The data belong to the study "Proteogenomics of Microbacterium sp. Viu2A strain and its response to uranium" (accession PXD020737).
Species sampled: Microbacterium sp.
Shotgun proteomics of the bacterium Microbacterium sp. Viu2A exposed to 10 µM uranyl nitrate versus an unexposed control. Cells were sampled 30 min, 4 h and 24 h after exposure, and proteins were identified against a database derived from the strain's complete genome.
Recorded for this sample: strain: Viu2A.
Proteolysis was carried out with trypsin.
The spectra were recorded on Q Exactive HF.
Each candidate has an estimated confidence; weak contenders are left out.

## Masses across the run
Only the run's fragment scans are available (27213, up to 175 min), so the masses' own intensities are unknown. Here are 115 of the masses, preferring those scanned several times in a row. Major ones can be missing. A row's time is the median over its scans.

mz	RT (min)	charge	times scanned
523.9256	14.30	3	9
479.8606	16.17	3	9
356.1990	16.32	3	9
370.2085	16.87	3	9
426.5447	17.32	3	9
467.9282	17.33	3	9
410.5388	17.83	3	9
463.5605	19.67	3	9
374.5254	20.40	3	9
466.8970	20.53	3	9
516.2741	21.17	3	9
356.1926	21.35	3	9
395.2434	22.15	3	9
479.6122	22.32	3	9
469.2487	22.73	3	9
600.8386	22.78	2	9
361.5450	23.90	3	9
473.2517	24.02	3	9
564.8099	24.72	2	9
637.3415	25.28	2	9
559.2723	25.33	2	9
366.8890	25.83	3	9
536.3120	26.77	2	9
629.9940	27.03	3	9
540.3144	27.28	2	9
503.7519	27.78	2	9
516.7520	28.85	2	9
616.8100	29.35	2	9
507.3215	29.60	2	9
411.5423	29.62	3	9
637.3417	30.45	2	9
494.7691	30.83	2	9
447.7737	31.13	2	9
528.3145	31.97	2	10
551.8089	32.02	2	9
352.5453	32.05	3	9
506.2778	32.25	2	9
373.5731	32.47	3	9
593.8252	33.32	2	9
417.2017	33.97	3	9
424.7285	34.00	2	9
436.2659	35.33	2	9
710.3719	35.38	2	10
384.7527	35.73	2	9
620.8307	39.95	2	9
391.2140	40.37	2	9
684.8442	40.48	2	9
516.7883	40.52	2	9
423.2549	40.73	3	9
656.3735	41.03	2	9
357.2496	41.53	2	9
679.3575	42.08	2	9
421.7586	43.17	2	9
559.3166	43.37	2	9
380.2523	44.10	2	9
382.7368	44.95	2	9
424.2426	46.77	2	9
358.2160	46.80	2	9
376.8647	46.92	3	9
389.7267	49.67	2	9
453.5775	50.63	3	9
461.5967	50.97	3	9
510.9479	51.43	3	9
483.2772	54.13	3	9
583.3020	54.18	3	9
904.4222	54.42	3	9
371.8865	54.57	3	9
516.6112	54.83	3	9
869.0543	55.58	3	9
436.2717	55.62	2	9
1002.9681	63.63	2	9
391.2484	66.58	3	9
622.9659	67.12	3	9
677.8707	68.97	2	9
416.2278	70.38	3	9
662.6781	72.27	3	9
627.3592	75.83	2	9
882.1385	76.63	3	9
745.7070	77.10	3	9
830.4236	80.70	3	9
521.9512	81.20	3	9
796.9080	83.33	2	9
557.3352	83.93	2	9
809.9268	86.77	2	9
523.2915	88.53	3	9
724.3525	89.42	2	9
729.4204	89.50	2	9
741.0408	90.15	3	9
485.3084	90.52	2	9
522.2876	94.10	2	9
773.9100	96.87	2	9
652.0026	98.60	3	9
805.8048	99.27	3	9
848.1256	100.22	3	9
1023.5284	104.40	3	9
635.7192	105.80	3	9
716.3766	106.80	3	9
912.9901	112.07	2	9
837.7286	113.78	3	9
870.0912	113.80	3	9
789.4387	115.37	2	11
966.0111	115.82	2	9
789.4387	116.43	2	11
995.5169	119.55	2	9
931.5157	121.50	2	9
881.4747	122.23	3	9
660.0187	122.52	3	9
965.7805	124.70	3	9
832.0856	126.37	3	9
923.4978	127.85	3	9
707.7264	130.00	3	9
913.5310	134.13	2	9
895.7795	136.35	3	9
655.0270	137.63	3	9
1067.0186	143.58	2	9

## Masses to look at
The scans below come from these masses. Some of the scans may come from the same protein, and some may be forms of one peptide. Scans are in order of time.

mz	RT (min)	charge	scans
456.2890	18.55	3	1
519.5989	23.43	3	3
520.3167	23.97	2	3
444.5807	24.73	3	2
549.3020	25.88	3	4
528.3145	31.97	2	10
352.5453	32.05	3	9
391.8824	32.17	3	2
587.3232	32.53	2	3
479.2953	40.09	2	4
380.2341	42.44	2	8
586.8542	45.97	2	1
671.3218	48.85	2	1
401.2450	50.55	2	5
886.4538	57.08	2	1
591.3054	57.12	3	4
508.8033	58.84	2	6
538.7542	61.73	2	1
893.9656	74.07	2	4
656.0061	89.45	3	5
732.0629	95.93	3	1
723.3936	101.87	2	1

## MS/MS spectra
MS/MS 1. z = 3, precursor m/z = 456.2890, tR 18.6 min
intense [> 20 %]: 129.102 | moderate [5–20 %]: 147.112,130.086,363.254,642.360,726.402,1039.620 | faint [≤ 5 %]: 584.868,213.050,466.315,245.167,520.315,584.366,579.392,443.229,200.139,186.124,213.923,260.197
Marked peaks: {"147.112": "y1 +K", "260.197": "y2 +I", "363.254": "y6 2+", "1039.620": "y9 +AQD", "520.315": "y9 2+", "584.366": "y10 2+ +K", "200.139": "b2 +AK", "642.360": "b6", "129.102": "y1-H2O", "130.086": "y1-NH3", "466.315": "internal-VRPI", "584.868": "y10 2+ M+1"}
Top candidate: AKKAQDVRPIIK
Certainty: fairly high, 90%

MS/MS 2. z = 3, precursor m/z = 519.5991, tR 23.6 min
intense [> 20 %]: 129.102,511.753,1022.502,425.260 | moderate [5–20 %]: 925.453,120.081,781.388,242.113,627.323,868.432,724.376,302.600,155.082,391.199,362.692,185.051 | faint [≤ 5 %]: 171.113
Marked peaks: {"425.260": "y3 +HLR", "627.323": "y5 +SD", "724.376": "y6 +P", "362.692": "y6 2+", "781.388": "y7 +G", "391.199": "y7 2+", "868.432": "y8 +S", "925.453": "y9 +G", "1022.502": "y10 +P", "511.753": "y10 2+", "155.082": "internal-PG", "242.113": "internal-PGS", "120.081": "immonium F"}
Top candidate: FKGTTPGSGPSDHLR
Certainty: high, 98%

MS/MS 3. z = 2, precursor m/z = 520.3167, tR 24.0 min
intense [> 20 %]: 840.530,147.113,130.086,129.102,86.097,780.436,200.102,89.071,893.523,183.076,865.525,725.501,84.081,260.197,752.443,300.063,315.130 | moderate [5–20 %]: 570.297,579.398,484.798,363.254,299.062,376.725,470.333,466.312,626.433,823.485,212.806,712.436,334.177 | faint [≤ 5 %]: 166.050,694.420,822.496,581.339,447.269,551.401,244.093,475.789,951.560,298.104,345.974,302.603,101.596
Compared with scan 1, the neutral mass is about 327.23 Da lighter. Recurring here: that scan's y1, y2 and y6 2+. Shifted by that mass: that scan's b6 to 315.130 (b3 here).
Marked peaks: {"147.113": "y1 +K", "260.197": "y2 +I", "470.333": "y4 +PI", "626.433": "y5 +R", "725.501": "y6 +V", "363.254": "y6 2+", "840.530": "y7 +D", "484.798": "y8 2+ +Q", "200.102": "b2 +AQ", "315.130": "b3 +D", "570.297": "b5 +VR", "334.177": "b6 2+ +P", "780.436": "b7 +I", "893.523": "b8 +I", "447.269": "b8 2+", "129.102": "y1-H2O", "130.086": "y1-NH3", "951.560": "y8-NH3", "475.789": "y8-H2O 2+", "183.076": "b2-NH3", "298.104": "b3-NH3", "752.443": "a7", "865.525": "a8", "244.093": "internal-QD", "466.312": "internal-VRPI", "84.081": "immonium K-NH3", "86.097": "immonium L/I"}
Top candidate: AQDVRPIIK
Certainty: high, 99%

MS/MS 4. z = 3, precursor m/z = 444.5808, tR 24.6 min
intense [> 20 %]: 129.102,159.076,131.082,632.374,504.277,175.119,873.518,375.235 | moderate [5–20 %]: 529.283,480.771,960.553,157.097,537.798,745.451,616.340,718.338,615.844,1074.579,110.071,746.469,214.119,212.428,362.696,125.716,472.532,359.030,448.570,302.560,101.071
Marked peaks: {"175.119": "y1 +R", "960.553": "y7", "480.771": "y7 2+", "1074.579": "y9 +GG", "537.798": "y9 2+", "159.076": "b2 +GT", "529.283": "y9-NH3 2+", "131.082": "a2", "214.119": "internal-VGG"}
Top candidate: GTVGGRSRTWVR
Certainty: fairly high, 90%

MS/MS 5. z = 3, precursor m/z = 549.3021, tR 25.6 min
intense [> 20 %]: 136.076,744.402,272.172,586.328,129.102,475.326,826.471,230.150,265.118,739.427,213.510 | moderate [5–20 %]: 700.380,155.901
Marked peaks: {"475.326": "y4", "739.427": "y6 +TY", "586.328": "b6", "744.402": "b8 +TG", "129.102": "y1-H2O", "230.150": "internal-TK", "265.118": "internal-YT", "136.076": "immonium Y"}
Top candidate: LRSTAGTGYTYVTKK
Certainty: fairly high, 90%

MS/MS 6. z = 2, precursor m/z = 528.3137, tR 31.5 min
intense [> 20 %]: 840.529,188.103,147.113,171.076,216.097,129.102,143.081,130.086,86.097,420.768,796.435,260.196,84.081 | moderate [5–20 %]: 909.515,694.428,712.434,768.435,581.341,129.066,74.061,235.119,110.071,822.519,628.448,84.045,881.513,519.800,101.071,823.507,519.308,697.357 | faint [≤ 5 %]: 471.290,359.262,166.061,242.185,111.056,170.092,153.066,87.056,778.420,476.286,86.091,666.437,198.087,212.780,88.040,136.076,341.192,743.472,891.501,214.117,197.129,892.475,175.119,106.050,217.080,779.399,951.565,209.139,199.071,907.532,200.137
Marked peaks: {"147.113": "y1 +K", "260.196": "y2 +L", "359.262": "y3 +V", "628.448": "y5 +RL", "743.472": "y6 +D", "840.529": "y7 +P", "420.768": "y7 2+", "471.290": "y8 2+ +T", "216.097": "b2 +NT", "697.357": "b6", "796.435": "b7 +V", "909.515": "b8 +L", "129.102": "y1-H2O", "130.086": "y1-NH3", "242.185": "y2-H2O", "822.519": "y7-H2O", "823.507": "y7-NH3", "198.087": "b2-H2O", "199.071": "b2-NH3", "778.420": "b7-H2O", "779.399": "b7-NH3", "891.501": "b8-H2O", "87.056": "a1", "188.103": "a2", "768.435": "a7", "881.513": "a8", "519.308": "prec-H2O 2+", "519.800": "prec-NH3 2+", "581.341": "internal-PDRLV", "694.428": "internal-PDRLVL", "74.061": "immonium T", "84.081": "immonium K-NH3", "86.097": "immonium L/I", "88.040": "immonium D"}
Top candidate: NTPDRLVLK
Certainty: high, 99%

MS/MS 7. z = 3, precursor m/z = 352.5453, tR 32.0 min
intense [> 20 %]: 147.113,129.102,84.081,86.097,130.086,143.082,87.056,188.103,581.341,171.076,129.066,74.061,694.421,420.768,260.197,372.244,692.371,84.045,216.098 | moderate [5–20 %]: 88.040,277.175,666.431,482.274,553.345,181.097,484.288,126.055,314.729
Same neutral mass as scan 6, in a different charge state. Shared peaks include that scan's b2, y1, y2 and y7 2+.
Marked peaks: {"147.113": "y1 +K", "74.061": "y1 2+", "260.197": "y2 +L", "314.729": "y5 2+ +RLV", "372.244": "y6 2+ +D", "420.768": "y7 2+ +P", "216.098": "b2 +NT", "129.102": "y1-H2O", "130.086": "y1-NH3", "87.056": "a1", "188.103": "a2", "482.274": "internal-PDRL", "484.288": "internal-DRLV", "581.341": "internal-PDRLV", "694.421": "internal-PDRLVL", "84.081": "immonium K-NH3", "86.097": "immonium L/I", "88.040": "immonium D"}
Top candidate: NTPDRLVLK
Certainty: high, 99%

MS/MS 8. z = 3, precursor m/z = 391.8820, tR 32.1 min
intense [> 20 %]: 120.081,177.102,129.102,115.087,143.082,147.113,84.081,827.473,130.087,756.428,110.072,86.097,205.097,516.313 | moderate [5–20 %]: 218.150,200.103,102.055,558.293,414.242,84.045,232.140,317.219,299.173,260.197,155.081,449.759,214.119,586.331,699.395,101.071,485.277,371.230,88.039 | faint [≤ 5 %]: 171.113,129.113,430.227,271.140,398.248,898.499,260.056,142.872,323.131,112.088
Marked peaks: {"147.113": "y1 +K", "430.227": "y4 +PGE", "586.331": "y5 +R", "827.473": "y8 +AGI", "414.242": "y8 2+", "449.759": "y9 2+ +A", "485.277": "y10 2+ +A", "205.097": "b2 +GF", "129.102": "y1-H2O", "130.087": "y1-NH3", "177.102": "a2", "115.087": "internal-AA-CO", "143.082": "internal-AA", "155.081": "internal-PG", "171.113": "internal-GI", "200.103": "internal-AAG", "214.119": "internal-AAA", "271.140": "internal-AAAG", "398.248": "internal-AGIR", "84.045": "immonium E-H2O", "84.081": "immonium K-NH3", "86.097": "immonium L/I", "102.055": "immonium E", "112.088": "immonium R-NH3", "120.081": "immonium F", "129.113": "immonium R"}
Top candidate: GFAAAGIRPGEK
Certainty: fairly high, 90%

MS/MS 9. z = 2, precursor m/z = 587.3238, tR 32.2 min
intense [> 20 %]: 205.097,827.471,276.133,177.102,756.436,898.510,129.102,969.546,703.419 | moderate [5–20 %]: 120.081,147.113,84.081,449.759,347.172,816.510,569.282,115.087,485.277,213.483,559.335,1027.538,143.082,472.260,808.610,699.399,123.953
The same neutral mass as scan 8, in a different charge state and at about the same time. The peaks in common include that scan's b2, y1, y8, y9 2+ and y10 2+.
Marked peaks: {"147.113": "y1 +K", "756.436": "y7", "827.471": "y8 +A", "898.510": "y9 +A", "449.759": "y9 2+", "969.546": "y10 +A", "485.277": "y10 2+", "205.097": "b2 +GF", "276.133": "b3 +A", "347.172": "b4 +A", "1027.538": "b11", "129.102": "y1-H2O", "177.102": "a2", "115.087": "internal-AA-CO", "143.082": "internal-AA", "84.081": "immonium K-NH3", "120.081": "immonium F"}
Top candidate: GFAAAGIRPGEK
Certainty: fairly high, 90%

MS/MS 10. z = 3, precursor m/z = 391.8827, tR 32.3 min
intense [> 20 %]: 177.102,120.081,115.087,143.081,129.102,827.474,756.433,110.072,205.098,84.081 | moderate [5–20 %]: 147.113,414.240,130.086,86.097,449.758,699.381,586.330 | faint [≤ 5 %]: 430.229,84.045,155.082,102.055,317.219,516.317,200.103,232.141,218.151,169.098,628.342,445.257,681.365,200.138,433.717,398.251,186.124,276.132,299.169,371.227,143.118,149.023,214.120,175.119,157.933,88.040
The same precursor as scan 8 and at about the same time. The peaks in common include that scan's b2, y1, y4, y5, y8, y8 2+ and y9 2+.
Marked peaks: {"147.113": "y1 +K", "430.229": "y4 +PGE", "586.330": "y5 +R", "756.433": "y7 +GI", "827.474": "y8 +A", "414.240": "y8 2+", "449.758": "y9 2+ +A", "205.098": "b2 +GF", "276.132": "b3 +A", "129.102": "y1-H2O", "130.086": "y1-NH3", "177.102": "a2", "115.087": "internal-AA-CO", "143.081": "internal-AA", "155.082": "internal-PG", "200.103": "internal-AAG", "214.120": "internal-AAA", "398.251": "internal-AGIR", "84.045": "immonium E-H2O", "84.081": "immonium K-NH3", "86.097": "immonium L/I", "102.055": "immonium E", "120.081": "immonium F"}
Top candidate: GFAAAGIRPGEK
Certainty: high, 99%

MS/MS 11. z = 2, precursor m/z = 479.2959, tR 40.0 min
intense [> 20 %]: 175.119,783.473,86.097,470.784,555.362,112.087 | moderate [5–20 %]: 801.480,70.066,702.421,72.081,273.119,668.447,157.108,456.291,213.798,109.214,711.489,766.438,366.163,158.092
Marked peaks: {"175.119": "y1 +R", "702.421": "y6", "801.480": "y7 +V", "456.291": "b4", "555.362": "b5 +V", "668.447": "b6 +L", "783.473": "b7 +D", "157.108": "y1-H2O", "158.092": "y1-NH3", "273.119": "y2-NH3", "766.438": "b7-NH3", "470.784": "prec-NH3 2+", "72.081": "immonium V", "86.097": "immonium L/I", "112.087": "immonium R-NH3"}
Top candidate: RVSLVLDR
Certainty: high, 99%

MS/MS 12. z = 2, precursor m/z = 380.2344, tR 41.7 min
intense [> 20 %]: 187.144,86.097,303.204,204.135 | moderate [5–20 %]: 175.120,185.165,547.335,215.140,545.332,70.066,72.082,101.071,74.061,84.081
Marked peaks: {"204.135": "y2 +GK", "303.204": "y3 +V", "545.332": "y5 +LE", "215.140": "b2 +TL", "74.061": "a1", "187.144": "a2", "72.082": "immonium V", "84.081": "immonium K-NH3", "86.097": "immonium L/I"}
Top candidate: TLLEVGK
Certainty: fairly high, 95%

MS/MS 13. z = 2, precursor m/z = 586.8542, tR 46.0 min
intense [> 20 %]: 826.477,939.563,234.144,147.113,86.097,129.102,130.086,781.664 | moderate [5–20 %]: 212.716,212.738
Marked peaks: {"147.113": "y1 +K", "234.144": "y2 +S", "826.477": "b7", "939.563": "b8 +L", "129.102": "y1-H2O", "130.086": "y1-NH3", "86.097": "immonium L/I"}
Top candidate: RQLIVSELSK
Certainty: fairly high, 90%

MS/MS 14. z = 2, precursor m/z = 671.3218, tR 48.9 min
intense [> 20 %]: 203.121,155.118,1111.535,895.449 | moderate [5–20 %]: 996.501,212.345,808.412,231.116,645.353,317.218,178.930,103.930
Marked peaks: {"317.218": "y3 +GIK", "645.353": "y7", "808.412": "y8 +Y", "895.449": "y9 +S", "996.501": "y10 +T", "1111.535": "y11 +D", "231.116": "b2 +VM", "203.121": "a2"}
Top candidate: VMDTSYAEGAGIK
Certainty: high, 99%

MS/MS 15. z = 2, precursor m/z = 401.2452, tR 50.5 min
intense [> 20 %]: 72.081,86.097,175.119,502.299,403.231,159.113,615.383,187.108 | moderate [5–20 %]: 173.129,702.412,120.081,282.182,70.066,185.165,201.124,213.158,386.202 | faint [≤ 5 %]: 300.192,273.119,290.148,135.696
Against scan 11, the neutral mass is about 156.10 Da lighter. Shared peaks include that scan's y1 and y6. Shifted by that mass: scan 11's b4 to 300.192 (b3 here).
Marked peaks: {"175.119": "y1 +R", "290.148": "y2 +D", "403.231": "y3 +L", "502.299": "y4 +V", "615.383": "y5 +L", "702.412": "y6 +S", "187.108": "b2 +VS", "300.192": "b3 +L", "273.119": "y2-NH3", "386.202": "y3-NH3", "282.182": "b3-H2O", "159.113": "a2", "173.129": "internal-SL-CO", "185.165": "internal-LV-CO", "201.124": "internal-SL", "213.158": "internal-LV", "72.081": "immonium V", "86.097": "immonium L/I"}
Top candidate: VSLVLDR
Certainty: high, 99%

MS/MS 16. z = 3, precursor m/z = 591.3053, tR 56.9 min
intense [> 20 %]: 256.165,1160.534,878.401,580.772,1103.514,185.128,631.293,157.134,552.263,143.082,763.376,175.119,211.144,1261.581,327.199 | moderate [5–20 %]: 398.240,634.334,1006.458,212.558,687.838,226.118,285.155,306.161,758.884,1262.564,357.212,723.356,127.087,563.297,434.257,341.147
Marked peaks: {"175.119": "y1 +R", "306.161": "y2 +M", "434.257": "y3 +K", "563.297": "y4 +E", "634.334": "y5 +A", "763.376": "y6 +E", "878.401": "y7 +D", "1006.458": "y8 +Q", "1103.514": "y9 +P", "552.263": "y9 2+", "1160.534": "y10 +G", "580.772": "y10 2+", "1261.581": "y11 +T", "631.293": "y11 2+", "687.838": "y12 2+ +L", "723.356": "y13 2+ +A", "758.884": "y14 2+ +A", "143.082": "b2 +AA", "256.165": "b3 +I", "327.199": "b4 +A", "398.240": "b5 +A", "157.134": "internal-AI-CO", "185.128": "internal-AI", "226.118": "internal-PQ", "341.147": "internal-PQD", "357.212": "internal-AALT"}
Top candidate: AAIAALTGPQDEAEKMR
Certainty: high, 99%

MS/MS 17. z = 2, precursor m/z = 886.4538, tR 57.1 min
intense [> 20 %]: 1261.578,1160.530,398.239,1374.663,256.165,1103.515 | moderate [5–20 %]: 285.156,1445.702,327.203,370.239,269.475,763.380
The same neutral mass as scan 16, in a different charge state and at about the same time. The peaks in common include scan 16's b3, b4, b5, y6, y9, y10 and y11.
Marked peaks: {"763.380": "y6", "1103.515": "y9 +PQD", "1160.530": "y10 +G", "1261.578": "y11 +T", "1374.663": "y12 +L", "1445.702": "y13 +A", "256.165": "b3 +AAI", "327.203": "b4 +A", "398.239": "b5 +A"}
Top candidate: AAIAALTGPQDEAEKMR
Certainty: fairly high, 90%

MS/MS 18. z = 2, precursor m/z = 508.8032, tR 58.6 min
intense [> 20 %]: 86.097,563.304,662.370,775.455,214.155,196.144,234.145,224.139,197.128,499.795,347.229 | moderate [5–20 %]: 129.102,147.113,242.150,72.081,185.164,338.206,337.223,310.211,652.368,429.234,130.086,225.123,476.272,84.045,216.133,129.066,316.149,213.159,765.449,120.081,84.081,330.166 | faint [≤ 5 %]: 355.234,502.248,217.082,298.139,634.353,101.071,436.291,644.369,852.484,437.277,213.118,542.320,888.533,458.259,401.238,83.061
Marked peaks: {"147.113": "y1 +K", "234.145": "y2 +S", "347.229": "y3 +L", "476.272": "y4 +E", "563.304": "y5 +S", "662.370": "y6 +V", "775.455": "y7 +I", "888.533": "y8 +L", "242.150": "b2 +QL", "355.234": "b3 +I", "129.102": "y1-H2O", "130.086": "y1-NH3", "216.133": "y2-H2O", "458.259": "y4-H2O", "224.139": "b2-H2O", "225.123": "b2-NH3", "337.223": "b3-H2O", "338.206": "b3-NH3", "436.291": "b4-H2O", "437.277": "b4-NH3", "652.368": "b6-H2O", "765.449": "b7-H2O", "852.484": "b8-H2O", "101.071": "a1", "214.155": "a2", "499.795": "prec-H2O 2+", "185.164": "internal-IV-CO", "213.159": "internal-IV", "217.082": "internal-SE", "298.139": "internal-VSE-H2O", "316.149": "internal-VSE", "330.166": "internal-SEL", "429.234": "internal-IVSE", "72.081": "immonium V", "84.045": "immonium E-H2O", "84.081": "immonium K-NH3", "86.097": "immonium L/I"}
Top candidate: QLIVSELSK
Certainty: high, 99%

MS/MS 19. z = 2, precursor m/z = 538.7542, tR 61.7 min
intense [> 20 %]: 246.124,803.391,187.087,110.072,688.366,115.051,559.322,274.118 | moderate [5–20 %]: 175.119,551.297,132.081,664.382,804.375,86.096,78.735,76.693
Marked peaks: {"175.119": "y1 +R", "559.322": "y5", "688.366": "y6 +E", "803.391": "y7 +D", "274.118": "b2 +SW", "246.124": "a2", "86.096": "immonium L/I"}
Top candidate: SWDEGDVLR
Certainty: high, 99%

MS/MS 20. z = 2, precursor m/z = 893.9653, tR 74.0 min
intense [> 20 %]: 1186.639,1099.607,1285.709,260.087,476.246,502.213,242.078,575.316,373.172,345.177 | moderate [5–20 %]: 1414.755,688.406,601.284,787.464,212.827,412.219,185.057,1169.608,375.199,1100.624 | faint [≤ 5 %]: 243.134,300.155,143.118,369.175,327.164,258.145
Marked peaks: {"375.199": "y4", "476.246": "y5 +T", "575.316": "y6 +V", "688.406": "y7 +I", "787.464": "y8 +V", "1099.607": "y11 +PSQ", "1186.639": "y12 +S", "1285.709": "y13 +V", "1414.755": "y14 +E", "260.087": "b3 +DSG", "373.172": "b4 +L", "502.213": "b5 +E", "601.284": "b6 +V", "1169.608": "y12-NH3", "185.057": "b2-H2O", "242.078": "b3-H2O", "345.177": "a4", "243.134": "internal-LE", "258.145": "internal-SGL", "300.155": "internal-GLE", "412.219": "internal-PSQV"}
Top candidate: DSGLEVSPSQVIVTNGGK
Certainty: high, 99%

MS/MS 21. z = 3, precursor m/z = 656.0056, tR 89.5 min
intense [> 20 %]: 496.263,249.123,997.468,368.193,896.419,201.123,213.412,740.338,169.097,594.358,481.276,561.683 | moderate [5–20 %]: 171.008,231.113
Marked peaks: {"496.263": "y4", "740.338": "y6 +ED", "896.419": "y8 +GV", "997.468": "y9 +T", "249.123": "a2", "169.097": "internal-PA", "201.123": "internal-VT", "368.193": "internal-PAAQ", "481.276": "internal-PAAQI", "594.358": "internal-PAAQIL"}
Top candidate: EFPAAQILVTGVEDPHSR
Certainty: low, 60%

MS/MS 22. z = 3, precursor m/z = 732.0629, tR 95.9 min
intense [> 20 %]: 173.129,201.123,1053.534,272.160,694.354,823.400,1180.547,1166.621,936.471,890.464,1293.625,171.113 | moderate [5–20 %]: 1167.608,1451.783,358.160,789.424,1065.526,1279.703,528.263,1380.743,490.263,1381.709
Marked peaks: {"789.424": "y8", "890.464": "y9 +T", "1053.534": "y10 +Y", "1166.621": "y11 +I", "1279.703": "y12 +L", "1380.743": "y13 +T", "1451.783": "y14 +A", "201.123": "b2 +SL", "272.160": "b3 +A", "173.129": "a2", "171.113": "internal-AV"}
Top candidate: SLAVGSDIATLIYTSGSTGRPK
Certainty: fairly high, 90%

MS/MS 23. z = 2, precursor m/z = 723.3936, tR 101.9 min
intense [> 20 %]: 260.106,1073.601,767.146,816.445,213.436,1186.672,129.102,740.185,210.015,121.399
Marked peaks: {"816.445": "y8", "1073.601": "y11 +SGL", "1186.672": "y12 +L", "260.106": "b2 +VC[Carbamidomethyl]"}
Top candidate: VC[Carbamidomethyl]LSGLTAVIDAAR
Certainty: low, 60%

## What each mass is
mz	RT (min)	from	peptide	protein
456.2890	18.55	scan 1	AKKAQDVRPIIK	rpmG
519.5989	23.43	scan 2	FKGTTPGSGPSDHLR	dnaX
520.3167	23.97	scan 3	AQDVRPIIK	rpmG
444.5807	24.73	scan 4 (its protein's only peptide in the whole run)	GTVGGRSRTWVR	Transcriptional regulator (A0A4Y4B495) (rests on one peptide)
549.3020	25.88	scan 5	LRSTAGTGYTYVTKK	rpmG
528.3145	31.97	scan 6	NTPDRLVLK	rpmG
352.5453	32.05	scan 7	NTPDRLVLK	rpmG
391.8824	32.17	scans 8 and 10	GFAAAGIRPGEK	Acyl-CoA synthetase (A0A4Y4B3M0)
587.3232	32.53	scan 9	GFAAAGIRPGEK	Acyl-CoA synthetase (A0A4Y4B3M0)
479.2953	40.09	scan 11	RVSLVLDR	Beta sliding clamp (A0A4Y4B4R4)
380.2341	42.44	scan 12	TLLEVGK	Beta sliding clamp (A0A4Y4B4R4)
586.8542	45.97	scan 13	RQLIVSELSK	Aminotransferase (A0AAD3ZZ84)
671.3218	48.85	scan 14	VMDTSYAEGAGIK	prfB
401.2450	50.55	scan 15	VSLVLDR	Beta sliding clamp (A0A4Y4B4R4)
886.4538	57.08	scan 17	AAIAALTGPQDEAEKMR	Aminotransferase (A0AAD3ZZ84)
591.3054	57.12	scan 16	AAIAALTGPQDEAEKMR	Aminotransferase (A0AAD3ZZ84)
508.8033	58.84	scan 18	QLIVSELSK	Aminotransferase (A0AAD3ZZ84)
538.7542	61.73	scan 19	SWDEGDVLR	Glycosyltransferase (A0AAJ5SHE8)
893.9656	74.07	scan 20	DSGLEVSPSQVIVTNGGK	Aminotransferase (A0AAD3ZZ84)
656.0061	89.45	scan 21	EFPAAQILVTGVEDPHSR (uncertain)	Dipeptidase (A0ACD4B9U6), if the peptide is right
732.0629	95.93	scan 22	SLAVGSDIATLIYTSGSTGRPK	Acyl-CoA synthetase (A0A4Y4B3M0)
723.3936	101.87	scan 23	VC[Carbamidomethyl]LSGLTAVIDAAR (uncertain)	Probable acetyl-CoA acetyltransferase (A0A4Y4BBD5), if the peptide is right

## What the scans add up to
- Scans 1, 3, 5, 6 and 7: 4 peptides of 50S ribosomal protein L33 (rpmG, A0ACD4B5S9, Microbacterium maritypicum). These scans cover residues 2-28 and 32-40 of its 56 residues.
- Scans 8, 9, 10 and 22: 2 peptides of Acyl-CoA synthetase (F6W70_10425, A0A4Y4B3M0, Microbacterium maritypicum). These scans cover residues 61-72 and 173-194 of its 610 residues.
- Scans 11, 12 and 15: 3 peptides of Beta sliding clamp (MLI01_01620, A0A4Y4B4R4, Microbacterium maritypicum). These scans cover residues 197-203 and 270-277 of its 380 residues.
- Scans 13, 16, 17, 18 and 20: 4 peptides of Aminotransferase (F6W70_03125, A0AAD3ZZ84, Microbacterium maritypicum). These scans cover residues 88-105, 282-298 and 305-314 of its 399 residues.